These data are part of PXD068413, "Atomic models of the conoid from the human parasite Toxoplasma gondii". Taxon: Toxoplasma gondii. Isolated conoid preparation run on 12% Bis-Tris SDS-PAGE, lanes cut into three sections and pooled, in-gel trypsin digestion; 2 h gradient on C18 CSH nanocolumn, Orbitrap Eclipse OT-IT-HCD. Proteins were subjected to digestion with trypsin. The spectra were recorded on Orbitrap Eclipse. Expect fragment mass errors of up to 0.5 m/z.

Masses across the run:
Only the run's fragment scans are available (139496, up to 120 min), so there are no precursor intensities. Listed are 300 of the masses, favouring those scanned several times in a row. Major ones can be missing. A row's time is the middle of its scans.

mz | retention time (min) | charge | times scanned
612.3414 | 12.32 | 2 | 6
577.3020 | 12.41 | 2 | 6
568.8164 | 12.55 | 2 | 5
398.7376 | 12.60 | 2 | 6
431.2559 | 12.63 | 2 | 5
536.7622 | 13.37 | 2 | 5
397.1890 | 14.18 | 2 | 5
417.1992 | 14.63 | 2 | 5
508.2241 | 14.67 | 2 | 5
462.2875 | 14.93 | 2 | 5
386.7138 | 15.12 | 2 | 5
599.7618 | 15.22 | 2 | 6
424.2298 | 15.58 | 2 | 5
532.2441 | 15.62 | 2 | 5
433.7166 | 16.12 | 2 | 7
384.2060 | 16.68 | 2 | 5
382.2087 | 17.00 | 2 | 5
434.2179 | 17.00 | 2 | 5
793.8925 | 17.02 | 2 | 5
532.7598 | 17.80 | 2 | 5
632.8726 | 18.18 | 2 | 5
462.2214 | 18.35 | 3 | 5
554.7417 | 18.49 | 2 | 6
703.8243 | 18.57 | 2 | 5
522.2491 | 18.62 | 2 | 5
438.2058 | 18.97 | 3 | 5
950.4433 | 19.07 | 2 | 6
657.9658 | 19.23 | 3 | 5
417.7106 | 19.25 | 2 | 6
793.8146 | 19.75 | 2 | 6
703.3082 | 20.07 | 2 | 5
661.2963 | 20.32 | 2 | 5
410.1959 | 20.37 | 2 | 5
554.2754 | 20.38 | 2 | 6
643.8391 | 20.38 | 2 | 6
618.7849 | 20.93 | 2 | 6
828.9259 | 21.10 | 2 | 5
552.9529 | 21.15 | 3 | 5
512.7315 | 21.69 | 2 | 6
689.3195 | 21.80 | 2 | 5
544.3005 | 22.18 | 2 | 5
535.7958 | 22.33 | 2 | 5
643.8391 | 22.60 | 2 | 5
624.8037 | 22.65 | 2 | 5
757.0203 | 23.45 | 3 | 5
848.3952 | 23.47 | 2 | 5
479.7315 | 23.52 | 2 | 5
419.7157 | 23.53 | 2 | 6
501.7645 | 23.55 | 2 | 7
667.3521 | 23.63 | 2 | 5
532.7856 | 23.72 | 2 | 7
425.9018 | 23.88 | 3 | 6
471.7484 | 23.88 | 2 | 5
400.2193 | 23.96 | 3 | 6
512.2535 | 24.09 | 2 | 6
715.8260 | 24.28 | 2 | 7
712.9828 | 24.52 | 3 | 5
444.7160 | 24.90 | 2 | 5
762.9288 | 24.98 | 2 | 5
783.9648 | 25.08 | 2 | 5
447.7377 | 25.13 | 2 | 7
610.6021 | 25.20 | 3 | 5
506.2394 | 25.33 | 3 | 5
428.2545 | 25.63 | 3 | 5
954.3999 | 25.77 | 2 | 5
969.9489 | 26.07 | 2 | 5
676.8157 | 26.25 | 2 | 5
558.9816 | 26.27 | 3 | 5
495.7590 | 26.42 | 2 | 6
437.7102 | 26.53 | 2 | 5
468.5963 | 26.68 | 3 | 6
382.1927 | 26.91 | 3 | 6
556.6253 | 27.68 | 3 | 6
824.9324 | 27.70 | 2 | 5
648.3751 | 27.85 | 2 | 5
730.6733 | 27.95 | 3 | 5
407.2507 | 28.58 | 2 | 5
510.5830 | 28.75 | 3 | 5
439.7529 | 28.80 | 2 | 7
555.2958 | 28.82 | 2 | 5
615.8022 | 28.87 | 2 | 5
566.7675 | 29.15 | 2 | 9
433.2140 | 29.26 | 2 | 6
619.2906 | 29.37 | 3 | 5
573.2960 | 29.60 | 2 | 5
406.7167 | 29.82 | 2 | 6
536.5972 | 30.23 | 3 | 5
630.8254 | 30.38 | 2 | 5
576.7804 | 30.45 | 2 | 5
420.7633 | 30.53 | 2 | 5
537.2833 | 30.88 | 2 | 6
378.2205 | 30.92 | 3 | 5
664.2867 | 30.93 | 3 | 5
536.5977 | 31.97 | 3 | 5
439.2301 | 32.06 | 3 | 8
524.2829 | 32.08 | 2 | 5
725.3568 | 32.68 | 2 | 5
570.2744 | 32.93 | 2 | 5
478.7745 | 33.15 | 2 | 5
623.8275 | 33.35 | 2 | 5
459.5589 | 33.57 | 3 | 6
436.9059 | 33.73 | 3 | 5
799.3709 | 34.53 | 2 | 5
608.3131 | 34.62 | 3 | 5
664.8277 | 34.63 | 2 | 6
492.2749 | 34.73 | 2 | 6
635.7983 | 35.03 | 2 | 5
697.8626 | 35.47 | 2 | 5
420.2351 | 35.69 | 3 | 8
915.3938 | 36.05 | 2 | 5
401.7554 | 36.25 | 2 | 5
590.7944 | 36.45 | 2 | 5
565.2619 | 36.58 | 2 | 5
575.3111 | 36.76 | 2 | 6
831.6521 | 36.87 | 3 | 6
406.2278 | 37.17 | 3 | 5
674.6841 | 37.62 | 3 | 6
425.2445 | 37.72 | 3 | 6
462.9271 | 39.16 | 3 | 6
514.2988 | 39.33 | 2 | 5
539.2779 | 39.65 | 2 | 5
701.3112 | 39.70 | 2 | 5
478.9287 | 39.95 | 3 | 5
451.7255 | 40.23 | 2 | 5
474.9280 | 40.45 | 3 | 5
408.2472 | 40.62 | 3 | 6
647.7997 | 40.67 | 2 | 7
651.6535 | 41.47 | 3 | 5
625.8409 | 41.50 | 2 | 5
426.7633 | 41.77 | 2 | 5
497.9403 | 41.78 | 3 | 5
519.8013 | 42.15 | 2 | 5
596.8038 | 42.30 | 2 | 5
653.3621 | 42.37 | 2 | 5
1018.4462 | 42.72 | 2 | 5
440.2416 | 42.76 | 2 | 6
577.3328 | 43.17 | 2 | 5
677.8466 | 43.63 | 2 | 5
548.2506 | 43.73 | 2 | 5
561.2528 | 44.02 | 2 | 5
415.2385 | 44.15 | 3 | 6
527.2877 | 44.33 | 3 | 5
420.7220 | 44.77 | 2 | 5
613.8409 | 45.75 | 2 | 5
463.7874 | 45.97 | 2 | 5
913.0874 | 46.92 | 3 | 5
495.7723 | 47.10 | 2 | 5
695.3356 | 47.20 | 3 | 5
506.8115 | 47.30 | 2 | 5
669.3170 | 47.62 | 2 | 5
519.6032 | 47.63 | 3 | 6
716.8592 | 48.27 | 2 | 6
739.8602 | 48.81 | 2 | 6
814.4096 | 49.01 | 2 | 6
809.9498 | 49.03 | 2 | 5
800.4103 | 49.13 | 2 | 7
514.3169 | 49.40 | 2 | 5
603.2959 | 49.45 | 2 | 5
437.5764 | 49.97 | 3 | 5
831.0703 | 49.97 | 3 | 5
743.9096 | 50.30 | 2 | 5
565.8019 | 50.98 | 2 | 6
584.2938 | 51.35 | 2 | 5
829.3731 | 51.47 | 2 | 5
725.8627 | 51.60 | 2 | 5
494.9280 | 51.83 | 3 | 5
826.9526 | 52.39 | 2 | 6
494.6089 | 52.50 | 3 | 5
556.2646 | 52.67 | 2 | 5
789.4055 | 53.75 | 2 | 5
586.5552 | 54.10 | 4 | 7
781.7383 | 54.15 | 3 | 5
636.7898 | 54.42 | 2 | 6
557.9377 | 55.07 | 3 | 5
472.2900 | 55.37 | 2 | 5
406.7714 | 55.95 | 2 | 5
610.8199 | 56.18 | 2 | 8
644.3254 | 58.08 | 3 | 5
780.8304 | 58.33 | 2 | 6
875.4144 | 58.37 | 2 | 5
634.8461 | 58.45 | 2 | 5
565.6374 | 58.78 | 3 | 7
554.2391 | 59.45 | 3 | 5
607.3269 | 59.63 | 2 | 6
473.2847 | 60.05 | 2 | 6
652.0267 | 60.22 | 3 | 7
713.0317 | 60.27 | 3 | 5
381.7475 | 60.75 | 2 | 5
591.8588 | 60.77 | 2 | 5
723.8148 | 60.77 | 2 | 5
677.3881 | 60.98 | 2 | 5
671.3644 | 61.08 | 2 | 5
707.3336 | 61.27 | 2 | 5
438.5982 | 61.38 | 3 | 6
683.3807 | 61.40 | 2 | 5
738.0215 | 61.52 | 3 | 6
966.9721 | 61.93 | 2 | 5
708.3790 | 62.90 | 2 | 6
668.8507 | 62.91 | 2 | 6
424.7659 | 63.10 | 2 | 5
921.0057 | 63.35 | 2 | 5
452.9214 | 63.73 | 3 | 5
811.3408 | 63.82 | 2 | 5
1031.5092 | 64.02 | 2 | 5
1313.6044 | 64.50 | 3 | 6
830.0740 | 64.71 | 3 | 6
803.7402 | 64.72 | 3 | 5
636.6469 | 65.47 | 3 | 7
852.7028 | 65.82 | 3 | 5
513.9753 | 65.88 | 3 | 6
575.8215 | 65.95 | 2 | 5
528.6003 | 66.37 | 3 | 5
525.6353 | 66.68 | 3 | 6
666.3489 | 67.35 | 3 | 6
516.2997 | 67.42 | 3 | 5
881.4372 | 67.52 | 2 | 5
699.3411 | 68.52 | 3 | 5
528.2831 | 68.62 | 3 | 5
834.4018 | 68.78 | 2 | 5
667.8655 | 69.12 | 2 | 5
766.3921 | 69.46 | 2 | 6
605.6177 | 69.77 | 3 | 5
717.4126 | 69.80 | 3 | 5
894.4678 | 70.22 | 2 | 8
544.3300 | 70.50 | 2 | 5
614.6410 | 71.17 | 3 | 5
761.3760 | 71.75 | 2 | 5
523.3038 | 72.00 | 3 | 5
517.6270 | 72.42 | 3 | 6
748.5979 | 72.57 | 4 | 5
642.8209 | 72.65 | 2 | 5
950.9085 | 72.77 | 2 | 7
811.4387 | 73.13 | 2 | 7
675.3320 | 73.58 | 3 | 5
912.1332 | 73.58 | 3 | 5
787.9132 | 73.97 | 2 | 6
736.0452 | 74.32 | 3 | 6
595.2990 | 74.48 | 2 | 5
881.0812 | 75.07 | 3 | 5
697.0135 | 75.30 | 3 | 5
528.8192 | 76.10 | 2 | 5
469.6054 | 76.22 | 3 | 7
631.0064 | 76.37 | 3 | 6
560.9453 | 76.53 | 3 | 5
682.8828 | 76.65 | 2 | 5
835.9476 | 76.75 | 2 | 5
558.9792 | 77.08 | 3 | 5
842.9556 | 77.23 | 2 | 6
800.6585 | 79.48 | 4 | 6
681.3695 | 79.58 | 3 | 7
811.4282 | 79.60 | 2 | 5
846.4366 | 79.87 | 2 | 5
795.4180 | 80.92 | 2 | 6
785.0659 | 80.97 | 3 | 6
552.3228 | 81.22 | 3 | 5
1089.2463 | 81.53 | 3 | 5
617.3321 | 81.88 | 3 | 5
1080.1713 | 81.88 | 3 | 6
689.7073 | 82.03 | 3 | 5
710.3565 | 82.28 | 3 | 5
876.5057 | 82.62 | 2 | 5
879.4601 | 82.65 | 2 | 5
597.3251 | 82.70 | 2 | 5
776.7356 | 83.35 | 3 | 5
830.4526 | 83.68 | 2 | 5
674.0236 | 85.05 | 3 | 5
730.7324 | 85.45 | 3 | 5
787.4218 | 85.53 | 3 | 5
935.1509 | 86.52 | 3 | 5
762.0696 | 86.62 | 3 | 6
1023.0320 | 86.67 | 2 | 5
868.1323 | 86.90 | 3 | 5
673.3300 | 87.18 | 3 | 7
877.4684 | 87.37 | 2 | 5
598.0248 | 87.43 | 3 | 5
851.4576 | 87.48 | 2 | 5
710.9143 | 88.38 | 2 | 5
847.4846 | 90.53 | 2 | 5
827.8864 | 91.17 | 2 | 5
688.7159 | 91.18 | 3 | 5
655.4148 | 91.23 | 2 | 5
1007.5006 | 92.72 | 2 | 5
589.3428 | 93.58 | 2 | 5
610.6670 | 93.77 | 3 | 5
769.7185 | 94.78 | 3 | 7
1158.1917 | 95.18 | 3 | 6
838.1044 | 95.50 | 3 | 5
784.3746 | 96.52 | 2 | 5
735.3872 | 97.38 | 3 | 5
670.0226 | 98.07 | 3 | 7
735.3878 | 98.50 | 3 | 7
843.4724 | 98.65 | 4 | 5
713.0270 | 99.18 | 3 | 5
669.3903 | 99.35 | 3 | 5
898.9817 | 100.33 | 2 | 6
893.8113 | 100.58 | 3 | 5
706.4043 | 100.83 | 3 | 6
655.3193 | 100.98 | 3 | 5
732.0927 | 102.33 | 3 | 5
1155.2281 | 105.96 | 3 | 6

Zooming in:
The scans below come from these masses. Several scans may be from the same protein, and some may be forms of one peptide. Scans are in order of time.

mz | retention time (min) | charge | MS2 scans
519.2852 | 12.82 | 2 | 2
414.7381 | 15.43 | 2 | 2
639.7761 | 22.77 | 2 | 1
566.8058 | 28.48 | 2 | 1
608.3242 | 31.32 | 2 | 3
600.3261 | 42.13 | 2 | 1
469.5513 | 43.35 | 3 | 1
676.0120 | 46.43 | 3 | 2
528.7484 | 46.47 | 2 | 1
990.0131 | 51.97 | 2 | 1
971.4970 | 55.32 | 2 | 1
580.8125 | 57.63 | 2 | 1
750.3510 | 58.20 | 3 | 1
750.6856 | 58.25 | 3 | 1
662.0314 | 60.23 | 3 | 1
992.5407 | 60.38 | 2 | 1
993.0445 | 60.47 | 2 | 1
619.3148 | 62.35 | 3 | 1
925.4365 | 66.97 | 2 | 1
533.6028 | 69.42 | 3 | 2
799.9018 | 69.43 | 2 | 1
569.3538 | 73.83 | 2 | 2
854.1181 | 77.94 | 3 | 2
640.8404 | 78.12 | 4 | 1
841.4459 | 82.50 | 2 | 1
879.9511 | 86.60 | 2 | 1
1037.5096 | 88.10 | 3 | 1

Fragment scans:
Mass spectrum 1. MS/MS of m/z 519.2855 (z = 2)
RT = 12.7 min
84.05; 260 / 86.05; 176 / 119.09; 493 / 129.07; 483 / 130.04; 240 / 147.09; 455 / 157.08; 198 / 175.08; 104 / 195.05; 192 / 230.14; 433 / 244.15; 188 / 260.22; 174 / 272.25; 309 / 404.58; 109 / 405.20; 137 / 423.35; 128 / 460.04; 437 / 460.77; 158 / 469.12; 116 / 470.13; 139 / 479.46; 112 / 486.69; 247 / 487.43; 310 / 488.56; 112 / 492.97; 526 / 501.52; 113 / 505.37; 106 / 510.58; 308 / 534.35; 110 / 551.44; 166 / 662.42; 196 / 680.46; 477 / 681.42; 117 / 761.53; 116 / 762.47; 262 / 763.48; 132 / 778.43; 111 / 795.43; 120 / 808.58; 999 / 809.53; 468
Annotation:
y1	147.09
y2	260.22
y3	423.35
y4	551.44
y5	680.46
y6	808.58
b2	230.14
b4	487.43
b6	778.43
y1-H2O	129.07
y4-NH3	534.35
y5-H2O	662.42
b6-NH3	761.53
y3-H2O or y6++	405.20
precursor-H2O++	510.58
imm(L/I)	86.05
b4 isotope	488.56
y5 isotope	681.42
y6 isotope	809.53
Rank 1: TQKEQYLK, high, 99%

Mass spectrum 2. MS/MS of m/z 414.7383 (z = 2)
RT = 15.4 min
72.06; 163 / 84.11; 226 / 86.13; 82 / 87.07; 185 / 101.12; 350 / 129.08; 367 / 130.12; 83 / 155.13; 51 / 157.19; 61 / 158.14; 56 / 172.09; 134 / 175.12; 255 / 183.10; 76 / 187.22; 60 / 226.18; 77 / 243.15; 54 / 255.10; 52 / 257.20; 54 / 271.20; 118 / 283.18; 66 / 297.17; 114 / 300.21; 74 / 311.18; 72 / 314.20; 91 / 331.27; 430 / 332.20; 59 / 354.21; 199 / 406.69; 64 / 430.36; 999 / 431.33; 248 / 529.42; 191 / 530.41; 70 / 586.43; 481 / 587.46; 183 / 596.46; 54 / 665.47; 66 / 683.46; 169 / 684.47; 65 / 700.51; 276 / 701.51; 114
Annotation:
y1	175.12
y3	331.27
y4	430.36
y5	529.42
y6	586.43
y7	700.51
b2	129.08
b3	243.15
b4	300.21
y1-H2O	157.19
y2-NH3	257.20
y3-NH3	314.20
y7-NH3	683.46
b3-NH3	226.18
b4-NH3	283.18
a2	101.12
imm(V)	72.06
y4 isotope	431.33
y5 isotope	530.41
y6 isotope	587.46
y7-NH3 isotope	684.47
y7 isotope	701.51
Rank 1: GANGVVGVR, high, 99%

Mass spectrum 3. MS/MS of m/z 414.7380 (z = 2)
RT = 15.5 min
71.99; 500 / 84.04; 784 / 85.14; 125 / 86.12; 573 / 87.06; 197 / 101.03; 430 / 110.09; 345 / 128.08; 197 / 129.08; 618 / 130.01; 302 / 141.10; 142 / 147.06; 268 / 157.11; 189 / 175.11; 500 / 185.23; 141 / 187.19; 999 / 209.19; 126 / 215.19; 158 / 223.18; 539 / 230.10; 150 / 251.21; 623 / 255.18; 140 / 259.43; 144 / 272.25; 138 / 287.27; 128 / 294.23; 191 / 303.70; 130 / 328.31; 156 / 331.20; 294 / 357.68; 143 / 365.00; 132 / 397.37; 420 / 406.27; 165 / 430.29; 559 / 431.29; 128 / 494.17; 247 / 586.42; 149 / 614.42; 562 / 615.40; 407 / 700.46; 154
The same precursor as scan 2 and at about the same time. Shared peaks include that scan's b2, y1, y3, y4, y6 and y7.
Annotation:
y1	175.11
y3	331.20
y4	430.29
y6	586.42
y7	700.46
b2	129.08
y1-H2O	157.11
a2	101.03
a3	215.19
imm(V)	71.99
y4 isotope	431.29
Rank 1: GANGVVGVR, high, 98%

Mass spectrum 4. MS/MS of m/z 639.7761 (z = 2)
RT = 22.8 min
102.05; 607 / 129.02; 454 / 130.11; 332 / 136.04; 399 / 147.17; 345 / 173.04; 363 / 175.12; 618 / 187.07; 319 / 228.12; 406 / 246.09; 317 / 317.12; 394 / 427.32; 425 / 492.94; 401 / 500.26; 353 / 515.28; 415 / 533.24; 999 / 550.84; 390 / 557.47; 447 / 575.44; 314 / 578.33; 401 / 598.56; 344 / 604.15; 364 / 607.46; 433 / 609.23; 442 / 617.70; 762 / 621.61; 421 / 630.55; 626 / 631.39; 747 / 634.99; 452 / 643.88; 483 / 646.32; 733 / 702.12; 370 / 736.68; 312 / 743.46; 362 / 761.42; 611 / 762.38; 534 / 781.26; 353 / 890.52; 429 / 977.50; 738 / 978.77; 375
Annotation:
y1	175.12
y2	246.09
y3	317.12
y5	533.24
y6	646.32
y7	761.42
y8	890.52
y9	977.50
b2	173.04
y2-H2O	228.12
precursor-H2O++	630.55
Rank 1: DGESEDISEAAR, high, 99%

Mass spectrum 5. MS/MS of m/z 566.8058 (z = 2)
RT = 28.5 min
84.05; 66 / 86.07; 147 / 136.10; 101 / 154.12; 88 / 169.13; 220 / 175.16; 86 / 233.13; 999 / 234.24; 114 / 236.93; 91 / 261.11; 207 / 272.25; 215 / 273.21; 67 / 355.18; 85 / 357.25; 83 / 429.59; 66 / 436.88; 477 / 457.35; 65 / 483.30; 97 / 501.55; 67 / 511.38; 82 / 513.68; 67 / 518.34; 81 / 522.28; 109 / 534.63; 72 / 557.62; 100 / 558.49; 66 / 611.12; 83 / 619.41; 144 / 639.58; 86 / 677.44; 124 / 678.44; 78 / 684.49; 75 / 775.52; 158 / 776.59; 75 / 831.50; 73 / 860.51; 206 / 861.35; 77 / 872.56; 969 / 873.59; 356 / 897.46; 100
Annotation:
y2	234.24
y5	518.34
y6	619.41
y8	775.52
y9	872.56
y9++	436.88
b2	261.11
a2	233.13
imm(L/I)	86.07
y8 isotope	776.59
y9 isotope	873.59
Rank 1: M[Oxidation]LPGVTGVQSK, high, 99%

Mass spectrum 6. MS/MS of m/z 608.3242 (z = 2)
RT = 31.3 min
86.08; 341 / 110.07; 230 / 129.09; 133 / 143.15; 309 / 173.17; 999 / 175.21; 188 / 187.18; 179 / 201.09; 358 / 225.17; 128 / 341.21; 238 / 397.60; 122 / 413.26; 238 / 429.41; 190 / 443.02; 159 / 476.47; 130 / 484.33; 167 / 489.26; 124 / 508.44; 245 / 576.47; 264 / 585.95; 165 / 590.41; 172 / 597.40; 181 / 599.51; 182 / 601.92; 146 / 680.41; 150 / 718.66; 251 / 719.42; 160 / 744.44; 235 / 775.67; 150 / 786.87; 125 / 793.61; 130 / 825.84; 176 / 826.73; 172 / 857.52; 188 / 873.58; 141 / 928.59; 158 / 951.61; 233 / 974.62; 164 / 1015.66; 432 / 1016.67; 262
Annotation:
y3	413.26
y4	484.33
y5	597.40
y6	744.44
y7	857.52
y7++	429.41
y8	928.59
y9	1015.66
y9++	508.44
b2	201.09
y1-H2O	129.09
b4-H2O	341.21
a2	173.17
precursor-H2O++	599.51
imm(L/I)	86.08
imm(H)	110.07
y9 isotope	1016.67
Rank 1: SLSALM[Oxidation]LAHEK, high, 99%

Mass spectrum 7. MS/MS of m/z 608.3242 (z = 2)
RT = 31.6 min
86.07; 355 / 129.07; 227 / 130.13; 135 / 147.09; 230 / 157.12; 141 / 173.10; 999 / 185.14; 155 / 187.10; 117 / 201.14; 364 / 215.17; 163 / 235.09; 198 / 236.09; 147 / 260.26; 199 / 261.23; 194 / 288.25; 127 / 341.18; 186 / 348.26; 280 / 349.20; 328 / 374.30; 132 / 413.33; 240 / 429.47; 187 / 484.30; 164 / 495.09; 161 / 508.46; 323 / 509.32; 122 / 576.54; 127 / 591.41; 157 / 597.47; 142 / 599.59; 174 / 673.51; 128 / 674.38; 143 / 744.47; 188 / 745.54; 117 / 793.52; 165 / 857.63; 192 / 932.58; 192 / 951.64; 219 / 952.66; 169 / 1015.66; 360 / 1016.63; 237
The same precursor as scan 6 and at about the same time. Shared peaks include that scan's y3, y4, y5, y6, y7, y7++, y9 and y9++.
Annotation:
y1	147.09
y3	413.33
y4	484.30
y5	597.47
y6	744.47
y7	857.63
y7++	429.47
y9	1015.66
y9++	508.46
b2	201.14
b3	288.25
y1-H2O	129.07
b4-H2O	341.18
a2	173.10
a3	260.26
a6	591.41
precursor-H2O++	599.59
imm(L/I)	86.07
y6 isotope	745.54
y9 isotope	1016.63
Rank 1: SLSALM[Oxidation]LAHEK, high, 99%

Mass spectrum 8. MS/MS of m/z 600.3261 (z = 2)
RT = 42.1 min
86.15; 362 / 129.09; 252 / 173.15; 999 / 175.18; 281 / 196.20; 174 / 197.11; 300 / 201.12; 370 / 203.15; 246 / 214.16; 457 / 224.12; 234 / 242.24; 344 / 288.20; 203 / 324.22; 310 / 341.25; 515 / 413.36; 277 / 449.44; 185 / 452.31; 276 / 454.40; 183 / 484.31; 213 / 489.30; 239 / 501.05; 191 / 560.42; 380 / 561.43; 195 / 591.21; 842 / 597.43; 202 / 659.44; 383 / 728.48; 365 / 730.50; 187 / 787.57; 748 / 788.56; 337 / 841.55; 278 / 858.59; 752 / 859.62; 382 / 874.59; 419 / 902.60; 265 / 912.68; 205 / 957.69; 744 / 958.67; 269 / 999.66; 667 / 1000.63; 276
Compared with scan 6, the neutral mass is about 16.00 Da lighter. The peaks in common include that scan's b2, y3, y4 and y5. Shifted by that mass: scan 6's y6 to 728.48, y7 to 841.55, y8 to 912.68, y9 to 999.66.
Annotation:
y3	413.36
y4	484.31
y5	597.43
y6	728.48
y7	841.55
y8	912.68
y9	999.66
b2	201.12
b3	288.20
b8	787.57
b4-H2O	341.25
b5-H2O	454.40
a2	173.15
precursor-H2O++	591.21
imm(L/I)	86.15
b8 isotope	788.56
y9 isotope	1000.63
Rank 1: SLSALMLAHEK, high, 99%

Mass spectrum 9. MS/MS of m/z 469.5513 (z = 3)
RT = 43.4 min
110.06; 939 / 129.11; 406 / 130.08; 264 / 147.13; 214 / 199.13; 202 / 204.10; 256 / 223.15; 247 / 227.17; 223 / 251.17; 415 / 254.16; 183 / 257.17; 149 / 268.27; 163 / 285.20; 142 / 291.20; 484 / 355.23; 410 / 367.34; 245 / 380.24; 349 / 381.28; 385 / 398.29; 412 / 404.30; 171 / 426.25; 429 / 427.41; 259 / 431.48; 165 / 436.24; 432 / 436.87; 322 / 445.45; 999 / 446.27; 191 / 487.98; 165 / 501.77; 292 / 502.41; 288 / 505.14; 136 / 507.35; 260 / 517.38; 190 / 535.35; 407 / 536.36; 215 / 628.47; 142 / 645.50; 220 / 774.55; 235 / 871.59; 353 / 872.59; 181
Annotation:
y8++	445.45
b5	517.38
b2-NH3	227.17
y7++ or b7++	381.28
Rank 1: KDGESEDISEAAR, fairly high, 85%

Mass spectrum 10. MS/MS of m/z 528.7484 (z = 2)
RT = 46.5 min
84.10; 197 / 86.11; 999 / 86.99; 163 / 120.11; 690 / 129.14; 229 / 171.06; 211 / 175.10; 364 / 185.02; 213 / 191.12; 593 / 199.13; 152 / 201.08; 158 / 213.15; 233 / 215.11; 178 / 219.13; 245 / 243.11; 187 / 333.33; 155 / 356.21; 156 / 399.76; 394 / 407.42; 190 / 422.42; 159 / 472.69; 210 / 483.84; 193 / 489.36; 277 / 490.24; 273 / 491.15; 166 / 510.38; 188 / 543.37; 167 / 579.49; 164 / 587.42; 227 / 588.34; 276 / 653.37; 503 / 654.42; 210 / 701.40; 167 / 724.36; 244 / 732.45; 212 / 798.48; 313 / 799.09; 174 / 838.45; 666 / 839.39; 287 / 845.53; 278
Annotation:
y1	175.10
y3	490.24
y4	653.37
y5	724.36
y6	838.45
b2	219.13
b2-H2O	201.08
a2	191.12
imm(F)	120.11
y4 isotope	654.42
y6 isotope	839.39
Rank 1: AFNAYWER, high, 98%

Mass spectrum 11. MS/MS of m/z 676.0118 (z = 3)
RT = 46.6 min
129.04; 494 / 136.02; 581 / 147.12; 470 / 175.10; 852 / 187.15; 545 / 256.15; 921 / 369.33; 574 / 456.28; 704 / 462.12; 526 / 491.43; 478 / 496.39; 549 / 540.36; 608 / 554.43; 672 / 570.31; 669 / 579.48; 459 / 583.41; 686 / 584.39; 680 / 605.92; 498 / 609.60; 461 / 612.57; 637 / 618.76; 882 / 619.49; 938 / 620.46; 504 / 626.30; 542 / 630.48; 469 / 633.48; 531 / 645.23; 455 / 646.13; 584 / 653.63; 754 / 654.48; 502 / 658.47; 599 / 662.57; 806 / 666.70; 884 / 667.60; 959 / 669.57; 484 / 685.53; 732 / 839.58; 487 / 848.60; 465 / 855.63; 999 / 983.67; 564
Annotation:
y1	175.10
y4	540.36
y5	653.63
y7	839.58
y10++	570.31
y11++	618.76
y12++	662.57
y16++	848.60
b2	187.15
Rank 1: GESGSVSVSPQTASVIHVER, fairly high, 90%

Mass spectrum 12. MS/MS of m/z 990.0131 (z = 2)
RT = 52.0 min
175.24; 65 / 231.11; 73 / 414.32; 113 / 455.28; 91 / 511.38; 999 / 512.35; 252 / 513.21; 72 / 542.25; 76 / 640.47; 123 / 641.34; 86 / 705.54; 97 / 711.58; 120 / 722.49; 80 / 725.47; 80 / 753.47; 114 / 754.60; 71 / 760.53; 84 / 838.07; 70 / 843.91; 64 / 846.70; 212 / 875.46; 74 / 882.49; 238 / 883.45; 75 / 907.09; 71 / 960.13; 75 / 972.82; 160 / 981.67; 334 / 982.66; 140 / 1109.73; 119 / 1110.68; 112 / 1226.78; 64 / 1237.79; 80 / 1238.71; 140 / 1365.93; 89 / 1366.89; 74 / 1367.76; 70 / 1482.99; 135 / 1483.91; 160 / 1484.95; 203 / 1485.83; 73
Annotation:
y1	175.24
y4	414.32
y5	511.38
y6	640.47
y7	753.47
y8	882.49
y9	981.67
y10	1109.73
y11	1237.79
y12	1365.93
y15++	846.70
b11	1226.78
b7-NH3	725.47
y5 isotope	512.35
y7 isotope	754.60
y8 isotope	883.45
y9 isotope	982.66
y12 isotope	1366.89
Rank 1: SLSPTQQQQVELEPPAAR, high, 99%

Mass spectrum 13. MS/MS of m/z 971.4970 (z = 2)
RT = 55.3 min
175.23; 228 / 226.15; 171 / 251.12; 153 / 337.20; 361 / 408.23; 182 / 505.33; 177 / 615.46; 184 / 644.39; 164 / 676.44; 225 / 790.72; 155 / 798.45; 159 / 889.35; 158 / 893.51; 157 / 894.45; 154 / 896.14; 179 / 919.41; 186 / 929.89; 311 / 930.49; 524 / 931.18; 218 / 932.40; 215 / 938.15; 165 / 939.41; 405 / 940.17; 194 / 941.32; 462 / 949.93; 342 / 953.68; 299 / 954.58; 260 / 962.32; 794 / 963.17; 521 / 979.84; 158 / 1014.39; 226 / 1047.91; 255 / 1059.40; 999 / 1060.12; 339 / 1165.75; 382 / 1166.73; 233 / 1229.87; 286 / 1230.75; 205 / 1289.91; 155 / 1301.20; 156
Annotation: nothing assigned
Rank 1: unidentified

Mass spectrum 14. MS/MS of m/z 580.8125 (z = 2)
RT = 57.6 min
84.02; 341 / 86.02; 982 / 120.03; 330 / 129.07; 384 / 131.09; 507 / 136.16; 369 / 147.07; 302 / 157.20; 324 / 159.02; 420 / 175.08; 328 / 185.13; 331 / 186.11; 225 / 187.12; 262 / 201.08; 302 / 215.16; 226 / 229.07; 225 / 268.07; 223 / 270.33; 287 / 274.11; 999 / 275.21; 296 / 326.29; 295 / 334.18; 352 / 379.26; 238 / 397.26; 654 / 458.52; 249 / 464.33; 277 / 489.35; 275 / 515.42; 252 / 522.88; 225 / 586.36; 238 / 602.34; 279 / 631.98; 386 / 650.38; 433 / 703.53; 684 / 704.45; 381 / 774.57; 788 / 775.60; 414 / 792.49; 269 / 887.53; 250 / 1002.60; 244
Annotation:
y1	147.07
y5	489.35
y6	602.34
y7	703.53
y8	774.57
y9	887.53
y10	1002.60
b2	159.02
b3	274.11
b5	458.52
y1-H2O	129.07
y2-NH3	187.12
a2	131.09
imm(L/I)	86.02
y7 isotope	704.45
y8 isotope	775.60
Rank 1: SADLATLVDAGK, high, 99%

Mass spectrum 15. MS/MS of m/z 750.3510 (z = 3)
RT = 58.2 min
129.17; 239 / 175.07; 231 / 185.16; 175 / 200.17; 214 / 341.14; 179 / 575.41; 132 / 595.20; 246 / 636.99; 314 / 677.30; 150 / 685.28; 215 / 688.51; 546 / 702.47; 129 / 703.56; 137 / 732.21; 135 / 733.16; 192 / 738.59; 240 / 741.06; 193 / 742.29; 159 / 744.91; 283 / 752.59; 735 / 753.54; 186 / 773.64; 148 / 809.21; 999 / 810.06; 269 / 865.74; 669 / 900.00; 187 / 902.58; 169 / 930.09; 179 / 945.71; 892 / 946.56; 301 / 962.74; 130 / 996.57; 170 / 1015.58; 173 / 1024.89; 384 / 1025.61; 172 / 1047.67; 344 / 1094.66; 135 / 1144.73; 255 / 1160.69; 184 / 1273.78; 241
Annotation:
y1	175.07
y4	575.41
y6	703.56
y12++	595.20
y13++	688.51
y14++	752.59
y16++	865.74
y17++	945.71
y19++	1024.89
y6-H2O	685.28
y19-H2O++	1015.58
b2-NH3	185.16
y15++ or b16++	809.21
Rank 1: SNGTC[Carbamidomethyl]ILQWTAAEGGAGREDR, high, 99%

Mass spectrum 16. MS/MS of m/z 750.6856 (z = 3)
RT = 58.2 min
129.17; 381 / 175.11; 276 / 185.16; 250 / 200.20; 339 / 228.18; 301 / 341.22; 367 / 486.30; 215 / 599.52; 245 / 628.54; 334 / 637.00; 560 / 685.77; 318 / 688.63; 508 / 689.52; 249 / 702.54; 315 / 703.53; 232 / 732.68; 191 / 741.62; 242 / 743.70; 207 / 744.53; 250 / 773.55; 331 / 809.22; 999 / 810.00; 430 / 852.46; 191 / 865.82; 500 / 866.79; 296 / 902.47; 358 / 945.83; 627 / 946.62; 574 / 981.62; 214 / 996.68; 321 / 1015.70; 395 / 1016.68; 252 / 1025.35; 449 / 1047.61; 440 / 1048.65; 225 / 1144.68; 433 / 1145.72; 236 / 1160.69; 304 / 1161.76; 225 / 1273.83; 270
Annotation:
y1	175.11
y13++	688.63
y16++	865.82
y17++	945.83
b2-NH3	185.16
y15++ or b16++	809.22
precursor-H2O+++	744.53
Rank 1: SNGTC[Carbamidomethyl]ILQWTAAEGGAGREDR with an M+1 precursor, medium, 80%

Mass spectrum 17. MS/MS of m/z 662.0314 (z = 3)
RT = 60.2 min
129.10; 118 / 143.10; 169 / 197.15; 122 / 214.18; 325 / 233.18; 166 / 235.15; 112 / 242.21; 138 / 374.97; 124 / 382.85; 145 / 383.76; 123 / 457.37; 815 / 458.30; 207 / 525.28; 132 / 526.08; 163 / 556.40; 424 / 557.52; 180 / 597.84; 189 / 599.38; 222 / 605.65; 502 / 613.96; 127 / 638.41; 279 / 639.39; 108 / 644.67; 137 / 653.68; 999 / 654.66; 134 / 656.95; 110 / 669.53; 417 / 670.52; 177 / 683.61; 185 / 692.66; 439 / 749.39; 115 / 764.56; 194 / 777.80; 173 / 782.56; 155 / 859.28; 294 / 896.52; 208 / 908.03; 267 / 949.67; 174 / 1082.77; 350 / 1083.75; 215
Annotation:
y6	764.56
y6++	382.85
y8	949.67
y9++	525.28
y12++	692.66
y13++	749.39
y14++	777.80
y15++	859.28
y16+++	605.65
y17+++	638.41
y12-H2O++	683.61
b17-H2O++	896.52
a2	143.10
Rank 1: AVPYGLPHTVNAPLEHLR, fairly high, 90%

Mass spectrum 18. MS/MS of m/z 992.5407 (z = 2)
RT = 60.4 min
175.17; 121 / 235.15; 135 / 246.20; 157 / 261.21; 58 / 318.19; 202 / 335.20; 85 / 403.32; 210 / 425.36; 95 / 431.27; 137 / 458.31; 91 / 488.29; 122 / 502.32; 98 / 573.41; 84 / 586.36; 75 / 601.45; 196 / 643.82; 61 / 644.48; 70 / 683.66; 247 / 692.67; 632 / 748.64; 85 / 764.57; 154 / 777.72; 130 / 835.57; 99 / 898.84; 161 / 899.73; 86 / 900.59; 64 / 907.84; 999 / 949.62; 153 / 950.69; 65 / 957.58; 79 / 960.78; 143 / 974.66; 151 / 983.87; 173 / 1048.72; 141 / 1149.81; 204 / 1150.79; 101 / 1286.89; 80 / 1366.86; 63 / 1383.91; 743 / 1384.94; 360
The same neutral mass as scan 17, in a different charge state and at about the same time. Recurring here: that scan's y6, y8, y12++ and y14++.
Annotation:
y1	175.17
y3	425.36
y6	764.57
y8	949.62
y9	1048.72
y11	1286.89
y11++	643.82
y12	1383.91
y12++	692.67
y14++	777.72
y16++	907.84
b4	431.27
b5	488.29
b6	601.45
y12-NH3	1366.86
y12-H2O++	683.66
y16-H2O++	898.84
a4	403.32
a6	573.41
b8 or y7	835.57
y10 or b11	1149.81
precursor-H2O++	983.87
y8 isotope	950.69
y12 isotope	1384.94
Rank 1: AVPYGLPHTVNAPLEHLR, high, 99%

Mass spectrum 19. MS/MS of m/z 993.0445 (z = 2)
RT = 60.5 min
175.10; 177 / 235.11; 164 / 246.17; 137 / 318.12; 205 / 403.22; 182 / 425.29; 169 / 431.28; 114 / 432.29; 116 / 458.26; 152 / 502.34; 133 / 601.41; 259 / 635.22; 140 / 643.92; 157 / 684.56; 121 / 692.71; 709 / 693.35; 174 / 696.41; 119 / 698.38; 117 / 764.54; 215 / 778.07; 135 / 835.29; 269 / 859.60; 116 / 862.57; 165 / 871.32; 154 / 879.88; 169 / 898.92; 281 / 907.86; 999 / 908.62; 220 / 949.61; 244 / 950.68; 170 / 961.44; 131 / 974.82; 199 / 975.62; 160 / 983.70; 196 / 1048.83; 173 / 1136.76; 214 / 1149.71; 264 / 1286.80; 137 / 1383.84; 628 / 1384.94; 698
Annotation:
y1	175.10
y3	425.29
y6	764.54
y8	949.61
y11	1286.80
y11++	643.92
y12	1383.84
y12++	692.71
y16++	907.86
b4	431.28
b6	601.41
b7	698.38
a4	403.22
y10 or b11	1149.71
precursor-H2O++	983.70
y8 isotope	950.68
Rank 1: AVPYGLPHTVNAPLEHLR with an M+1 precursor, high, 99%

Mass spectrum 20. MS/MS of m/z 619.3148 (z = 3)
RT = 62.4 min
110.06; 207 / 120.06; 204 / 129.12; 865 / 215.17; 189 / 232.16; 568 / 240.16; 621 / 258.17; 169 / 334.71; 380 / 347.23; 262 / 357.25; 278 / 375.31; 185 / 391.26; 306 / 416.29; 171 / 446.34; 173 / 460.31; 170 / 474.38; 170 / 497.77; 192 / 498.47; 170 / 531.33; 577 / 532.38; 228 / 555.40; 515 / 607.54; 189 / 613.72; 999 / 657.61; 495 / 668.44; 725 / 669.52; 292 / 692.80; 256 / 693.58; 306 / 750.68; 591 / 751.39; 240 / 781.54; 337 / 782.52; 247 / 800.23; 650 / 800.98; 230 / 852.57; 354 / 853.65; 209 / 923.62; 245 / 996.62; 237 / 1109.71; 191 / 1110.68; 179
Annotation:
y2	232.16
y3	347.23
y4	460.31
y5	531.33
y6	668.44
y6++	334.71
y7	781.54
y7++	391.26
y8	852.57
y9	923.62
y10++	497.77
y11	1109.71
y11++	555.40
y13++	657.61
y14++	692.80
y15++	750.68
y16++	800.23
b2	258.17
b3	357.25
y2-NH3	215.17
b2-H2O	240.16
precursor-H2O+++	613.72
imm(H)	110.06
imm(F)	120.06
y5 isotope	532.38
y6 isotope	669.52
y8 isotope	853.65
Rank 1: EKVDAGFDAAALHALDGR, high, 99%

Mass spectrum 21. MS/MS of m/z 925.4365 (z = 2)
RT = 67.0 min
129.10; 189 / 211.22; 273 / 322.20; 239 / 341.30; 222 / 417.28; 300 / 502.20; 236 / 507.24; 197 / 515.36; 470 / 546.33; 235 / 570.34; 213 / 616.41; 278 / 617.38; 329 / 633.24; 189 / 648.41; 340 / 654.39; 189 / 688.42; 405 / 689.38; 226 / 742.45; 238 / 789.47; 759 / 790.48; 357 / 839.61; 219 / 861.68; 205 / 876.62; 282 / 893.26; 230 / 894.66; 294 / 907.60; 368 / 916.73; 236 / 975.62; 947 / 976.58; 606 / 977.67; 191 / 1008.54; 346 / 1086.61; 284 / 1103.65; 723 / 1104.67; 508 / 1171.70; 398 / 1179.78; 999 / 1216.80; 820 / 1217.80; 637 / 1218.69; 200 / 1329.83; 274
Annotation:
y5	417.28
y6	546.33
y7	617.38
y8	688.42
y9	789.47
y10	975.62
y11	1103.65
y12	1216.80
y13	1329.83
b6	633.24
y11-NH3	1086.61
b5-H2O	502.20
b6-NH3	616.41
y8 isotope	689.38
y9 isotope	790.48
y10 isotope	976.58
y11 isotope	1104.67
y12 isotope	1217.80
Rank 1: SNGTC[Carbamidomethyl]ILQWTAAEGGAGR with an M+1 precursor, high, 99%

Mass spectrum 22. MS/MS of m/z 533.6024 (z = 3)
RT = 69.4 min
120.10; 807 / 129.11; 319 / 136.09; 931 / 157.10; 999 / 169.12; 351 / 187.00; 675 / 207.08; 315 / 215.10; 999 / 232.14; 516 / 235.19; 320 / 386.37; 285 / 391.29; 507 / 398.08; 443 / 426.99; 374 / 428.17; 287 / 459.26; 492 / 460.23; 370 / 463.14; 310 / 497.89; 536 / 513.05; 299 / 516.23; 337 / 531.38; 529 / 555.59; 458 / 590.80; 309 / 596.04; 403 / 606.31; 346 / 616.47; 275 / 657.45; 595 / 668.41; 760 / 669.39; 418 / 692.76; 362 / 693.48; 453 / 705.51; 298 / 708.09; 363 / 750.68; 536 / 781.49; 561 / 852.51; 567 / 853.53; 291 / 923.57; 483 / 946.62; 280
Against scan 20, the neutral mass is about 257.14 Da lighter. Shared peaks include scan 20's y7++, y8, y9, y10++, y11++, y13++, y14++ and y15++.
Annotation:
y2	232.14
y5	531.38
y6	668.41
y7	781.49
y7++	391.29
y8	852.51
y8++	426.99
y9	923.57
y10++	497.89
y11++	555.59
y13++	657.45
y14++	692.76
y15++	750.68
b2	215.10
y1-H2O	157.10
imm(F)	120.10
y6 isotope	669.39
y8 isotope	853.53
Rank 1: VDAGFDAAALHALDGR, high, 99%

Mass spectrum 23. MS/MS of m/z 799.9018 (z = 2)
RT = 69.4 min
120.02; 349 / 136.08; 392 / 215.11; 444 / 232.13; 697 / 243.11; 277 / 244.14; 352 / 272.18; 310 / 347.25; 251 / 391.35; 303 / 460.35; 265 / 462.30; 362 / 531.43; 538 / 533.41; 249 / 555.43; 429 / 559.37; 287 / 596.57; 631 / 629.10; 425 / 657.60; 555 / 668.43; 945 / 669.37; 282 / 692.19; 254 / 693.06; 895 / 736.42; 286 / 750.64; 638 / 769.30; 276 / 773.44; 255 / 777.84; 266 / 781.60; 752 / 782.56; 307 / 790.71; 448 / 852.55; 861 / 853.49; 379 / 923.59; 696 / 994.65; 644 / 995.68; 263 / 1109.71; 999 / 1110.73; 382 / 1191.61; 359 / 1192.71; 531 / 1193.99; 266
The same neutral mass as scan 22, in a different charge state and at about the same time. Recurring here: that scan's y6, y7, y8, y9, y11++, y13++, y14++ and y15++.
Annotation:
y2	232.13
y3	347.25
y4	460.35
y5	531.43
y6	668.43
y7	781.60
y8	852.55
y9	923.59
y10	994.65
y11	1109.71
y11++	555.43
y12++	629.10
y13++	657.60
y14++	693.06
y15++	750.64
b2	215.11
y9++ or a5	462.30
precursor-H2O++	790.71
imm(F)	120.02
y6 isotope	669.37
y7 isotope	782.56
y8 isotope	853.49
y10 isotope	995.68
y11 isotope	1110.73
Rank 1: VDAGFDAAALHALDGR, high, 99%

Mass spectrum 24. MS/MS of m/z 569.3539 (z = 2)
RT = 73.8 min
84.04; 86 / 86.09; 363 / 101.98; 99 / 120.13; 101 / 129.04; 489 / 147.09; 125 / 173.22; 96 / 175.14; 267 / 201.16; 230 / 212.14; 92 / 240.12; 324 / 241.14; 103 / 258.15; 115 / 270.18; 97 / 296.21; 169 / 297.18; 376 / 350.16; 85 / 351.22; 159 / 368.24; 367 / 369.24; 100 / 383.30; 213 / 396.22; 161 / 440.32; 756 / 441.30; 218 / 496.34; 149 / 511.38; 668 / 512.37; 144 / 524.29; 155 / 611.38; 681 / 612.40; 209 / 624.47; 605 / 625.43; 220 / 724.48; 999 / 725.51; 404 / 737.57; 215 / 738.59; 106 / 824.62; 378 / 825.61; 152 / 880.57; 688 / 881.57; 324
Annotation:
y1	175.14
y4	440.32
y5	511.38
y6	624.47
y7	737.57
y8	824.62
b2	201.16
b3-H2O	296.21
b4-H2O	383.30
b5-H2O	496.34
a2	173.22
y4 isotope	441.30
y5 isotope	512.37
y6 isotope	625.43
y7 isotope	738.59
y8 isotope	825.61
Rank 1: LSLSLLAPPAR, high, 99%

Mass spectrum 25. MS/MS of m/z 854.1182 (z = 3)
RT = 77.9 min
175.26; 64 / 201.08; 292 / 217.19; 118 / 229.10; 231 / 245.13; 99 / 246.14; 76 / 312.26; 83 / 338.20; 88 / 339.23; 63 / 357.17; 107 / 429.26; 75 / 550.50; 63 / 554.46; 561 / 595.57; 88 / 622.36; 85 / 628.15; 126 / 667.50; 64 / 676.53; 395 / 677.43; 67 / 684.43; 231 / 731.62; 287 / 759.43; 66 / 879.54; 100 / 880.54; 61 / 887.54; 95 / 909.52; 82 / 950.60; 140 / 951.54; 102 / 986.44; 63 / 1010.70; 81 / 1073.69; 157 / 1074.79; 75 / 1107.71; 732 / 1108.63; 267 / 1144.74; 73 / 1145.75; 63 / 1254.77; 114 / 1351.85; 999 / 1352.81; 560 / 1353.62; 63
Annotation:
y1	175.26
y6	759.43
y7	887.54
y9	1073.69
y10	1144.74
b7	622.36
b9	879.54
b10	950.60
b13++	595.57
y2-NH3	245.13
y11-H2O	1254.77
y19-H2O++	1010.70
b9 isotope	880.54
b10 isotope	951.54
y9 isotope	1074.79
y10 isotope	1145.75
Rank 1: AHGVSAVWAAPAAVQASVQQQLQSR, fairly high, 90%

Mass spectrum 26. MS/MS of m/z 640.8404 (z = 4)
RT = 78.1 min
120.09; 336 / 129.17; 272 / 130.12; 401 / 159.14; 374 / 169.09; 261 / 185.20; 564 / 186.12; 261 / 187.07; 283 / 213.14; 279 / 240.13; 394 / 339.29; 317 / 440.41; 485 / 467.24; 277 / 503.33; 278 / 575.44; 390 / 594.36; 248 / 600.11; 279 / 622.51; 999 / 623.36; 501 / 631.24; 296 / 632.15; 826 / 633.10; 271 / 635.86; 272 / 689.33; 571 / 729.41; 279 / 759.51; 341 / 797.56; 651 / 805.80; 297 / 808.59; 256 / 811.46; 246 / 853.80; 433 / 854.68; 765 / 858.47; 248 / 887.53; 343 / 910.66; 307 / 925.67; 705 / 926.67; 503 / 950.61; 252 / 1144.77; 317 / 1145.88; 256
The same neutral mass as scan 25, in a different charge state and at about the same time. Shared peaks include that scan's b7, b10, y6, y7 and y10.
Annotation:
y4	503.33
y5	631.24
y6	759.51
y7	887.53
y10	1144.77
y15++	805.80
b7	622.51
b8	808.59
b9++	440.41
b10	950.61
b14-H2O++	635.86
a7	594.36
imm(W)	159.14
b7 isotope	623.36
y10 isotope	1145.88
Rank 1: AHGVSAVWAAPAAVQASVQQQLQSR, fairly high, 90%

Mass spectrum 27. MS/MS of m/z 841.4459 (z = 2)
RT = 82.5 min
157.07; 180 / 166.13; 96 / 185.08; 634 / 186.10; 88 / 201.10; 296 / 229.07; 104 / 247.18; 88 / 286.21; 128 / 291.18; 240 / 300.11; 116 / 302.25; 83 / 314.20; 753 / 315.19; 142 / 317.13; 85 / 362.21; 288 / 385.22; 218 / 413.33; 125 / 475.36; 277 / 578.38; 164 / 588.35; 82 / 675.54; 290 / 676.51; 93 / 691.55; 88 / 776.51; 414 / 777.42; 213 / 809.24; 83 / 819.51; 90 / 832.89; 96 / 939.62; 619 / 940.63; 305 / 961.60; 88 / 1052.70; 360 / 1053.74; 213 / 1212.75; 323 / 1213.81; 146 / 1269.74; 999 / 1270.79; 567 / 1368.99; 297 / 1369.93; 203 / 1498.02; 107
Annotation:
y3	291.18
y4	362.21
y5	475.36
y6	588.35
y7	675.54
y8	776.51
y9	939.62
y10	1052.70
y11	1212.75
y12	1269.74
y13	1368.99
y14	1498.02
b2	185.08
b3	314.20
b4	413.33
a2	157.07
a3	286.21
y7 isotope	676.51
y8 isotope	777.42
y9 isotope	940.63
y10 isotope	1053.74
y11 isotope	1213.81
y12 isotope	1270.79
y13 isotope	1369.93
Rank 1: IAEVGC[Carbamidomethyl]LYTSLLASGK, high, 99%

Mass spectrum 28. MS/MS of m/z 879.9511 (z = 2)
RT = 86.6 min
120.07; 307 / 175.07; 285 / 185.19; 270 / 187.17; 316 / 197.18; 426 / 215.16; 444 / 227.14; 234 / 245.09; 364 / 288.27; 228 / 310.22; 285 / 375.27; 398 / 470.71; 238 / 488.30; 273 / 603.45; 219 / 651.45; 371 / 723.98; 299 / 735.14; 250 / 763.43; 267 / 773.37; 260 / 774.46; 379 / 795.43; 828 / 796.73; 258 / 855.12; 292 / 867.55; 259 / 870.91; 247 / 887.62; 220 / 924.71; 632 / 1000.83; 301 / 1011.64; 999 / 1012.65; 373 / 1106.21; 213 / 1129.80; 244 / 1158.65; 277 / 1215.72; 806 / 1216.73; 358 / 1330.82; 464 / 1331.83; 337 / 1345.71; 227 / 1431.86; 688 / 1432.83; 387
Annotation:
y1	175.07
y3	375.27
y4	488.30
y5	651.45
y7	867.55
y8	924.71
y9	1011.64
y10	1158.65
y11	1215.72
y12	1330.82
y13	1431.86
y14++	773.37
b2	215.16
b2-H2O	197.18
b3-H2O	310.22
a2	187.17
precursor-H2O++	870.91
imm(F)	120.07
y9 isotope	1012.65
y11 isotope	1216.73
y12 isotope	1331.83
y13 isotope	1432.83
Rank 1: LTLTDGFSGTDYLLSR, high, 99%

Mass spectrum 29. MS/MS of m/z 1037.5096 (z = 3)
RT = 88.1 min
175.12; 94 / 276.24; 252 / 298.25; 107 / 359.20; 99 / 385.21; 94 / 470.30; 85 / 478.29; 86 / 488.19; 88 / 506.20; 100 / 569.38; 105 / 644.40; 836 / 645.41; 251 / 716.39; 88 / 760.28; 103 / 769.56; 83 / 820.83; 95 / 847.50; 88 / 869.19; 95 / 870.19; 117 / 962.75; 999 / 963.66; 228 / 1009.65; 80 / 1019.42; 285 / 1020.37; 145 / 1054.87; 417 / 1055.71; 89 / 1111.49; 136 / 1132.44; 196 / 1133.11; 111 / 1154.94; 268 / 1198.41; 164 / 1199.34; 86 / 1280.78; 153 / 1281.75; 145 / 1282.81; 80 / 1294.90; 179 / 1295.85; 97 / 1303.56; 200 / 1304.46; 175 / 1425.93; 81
Annotation:
y2	276.24
y6	644.40
y9	1009.65
y15++	820.83
y18++	962.75
y19++	1019.42
y20++	1054.87
y22++	1154.94
y23++	1198.41
y25++	1303.56
y25+++	869.19
b5	506.20
b7	716.39
b4-H2O	359.20
b5-H2O	488.19
a5	478.29
y1 or b2	175.12
y6 isotope	645.41
Rank 1: SSSDEPLSSLALPSVSQTSLDHLDPGVDTR, high, 99%

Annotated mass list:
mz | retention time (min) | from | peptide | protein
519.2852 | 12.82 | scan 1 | TQKEQYLK | Transmembrane protein (S8FC61)
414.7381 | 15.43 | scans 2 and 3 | GANGVVGVR | DUF74 family protein, putative (A0A125YY70)
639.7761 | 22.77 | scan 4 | DGESEDISEAAR | Uncharacterized protein (A0A125YJJ2)
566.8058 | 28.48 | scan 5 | M[Oxidation]LPGVTGVQSK | Transmembrane protein (S8FC61)
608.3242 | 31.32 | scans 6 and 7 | SLSALM[Oxidation]LAHEK | Transmembrane protein (S8FC61)
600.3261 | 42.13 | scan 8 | SLSALMLAHEK | Transmembrane protein (S8FC61)
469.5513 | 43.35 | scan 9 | KDGESEDISEAAR | Uncharacterized protein (A0A125YJJ2)
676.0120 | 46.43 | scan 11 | GESGSVSVSPQTASVIHVER | Uncharacterized protein (A0A125YJJ2)
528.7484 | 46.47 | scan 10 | AFNAYWER | Transmembrane protein (S8FC61)
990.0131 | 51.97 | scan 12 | SLSPTQQQQVELEPPAAR | Transporter, solute:sodium symporter (SSS) family protein (S8EVC0)
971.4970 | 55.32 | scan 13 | no label | -
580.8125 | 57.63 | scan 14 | SADLATLVDAGK | Fcf2 pre-rRNA processing protein (A0A125YR87)
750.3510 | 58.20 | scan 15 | SNGTC[Carbamidomethyl]ILQWTAAEGGAGREDR | Transmembrane protein (S8FC61)
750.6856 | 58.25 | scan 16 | SNGTC[Carbamidomethyl]ILQWTAAEGGAGREDR with an M+1 precursor (uncertain) | Transmembrane protein (S8FC61), if the peptide is right
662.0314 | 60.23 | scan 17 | AVPYGLPHTVNAPLEHLR | Transmembrane protein (S8FC61)
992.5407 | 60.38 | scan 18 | AVPYGLPHTVNAPLEHLR | Transmembrane protein (S8FC61)
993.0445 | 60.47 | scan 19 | AVPYGLPHTVNAPLEHLR with an M+1 precursor | Transmembrane protein (S8FC61)
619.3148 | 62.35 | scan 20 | EKVDAGFDAAALHALDGR | Transmembrane protein (S8FC61)
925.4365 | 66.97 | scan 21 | SNGTC[Carbamidomethyl]ILQWTAAEGGAGR with an M+1 precursor | Transmembrane protein (S8FC61)
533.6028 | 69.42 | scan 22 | VDAGFDAAALHALDGR | Transmembrane protein (S8FC61)
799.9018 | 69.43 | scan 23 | VDAGFDAAALHALDGR | Transmembrane protein (S8FC61)
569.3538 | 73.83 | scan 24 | LSLSLLAPPAR | Transmembrane protein (S8FC61)
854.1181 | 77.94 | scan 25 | AHGVSAVWAAPAAVQASVQQQLQSR | Transmembrane protein (S8FC61)
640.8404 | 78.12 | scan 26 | AHGVSAVWAAPAAVQASVQQQLQSR | Transmembrane protein (S8FC61)
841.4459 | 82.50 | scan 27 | IAEVGC[Carbamidomethyl]LYTSLLASGK | Transmembrane protein (S8FC61)
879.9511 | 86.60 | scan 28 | LTLTDGFSGTDYLLSR | Transporter, solute:sodium symporter (SSS) family protein (S8EVC0)
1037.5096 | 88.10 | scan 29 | SSSDEPLSSLALPSVSQTSLDHLDPGVDTR | Fcf2 pre-rRNA processing protein (A0A125YR87)

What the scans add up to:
- Scans 1, 5, 6, 7, 8, 10, 15, 17, 18, 19, 20, 21, 22, 23, 24, 25, 26 and 27: 12 peptides of Transmembrane protein (TGME49_213910, S8FC61). These scans cover residues 89-99, 214-224, 241-295, 302-319, 326-350, 369-379 and 386-401 of its 403 residues. Scan 16 may belong here too.
- Scans 4, 9 and 11: 3 peptides of Uncharacterized protein (TGME49_217480, A0A125YJJ2). These scans cover residues 1119-1131 and 1469-1488 of its 1589 residues.
- Scans 12 and 28: 2 peptides of Transporter, solute:sodium symporter (SSS) family protein (TGME49_305120, S8EVC0). These scans cover residues 115-130 and 522-539 of its 541 residues.
- Scans 14 and 29: 2 peptides of Fcf2 pre-rRNA processing protein (TGME49_211470, A0A125YR87). These scans cover residues 115-144 and 286-297 of its 454 residues.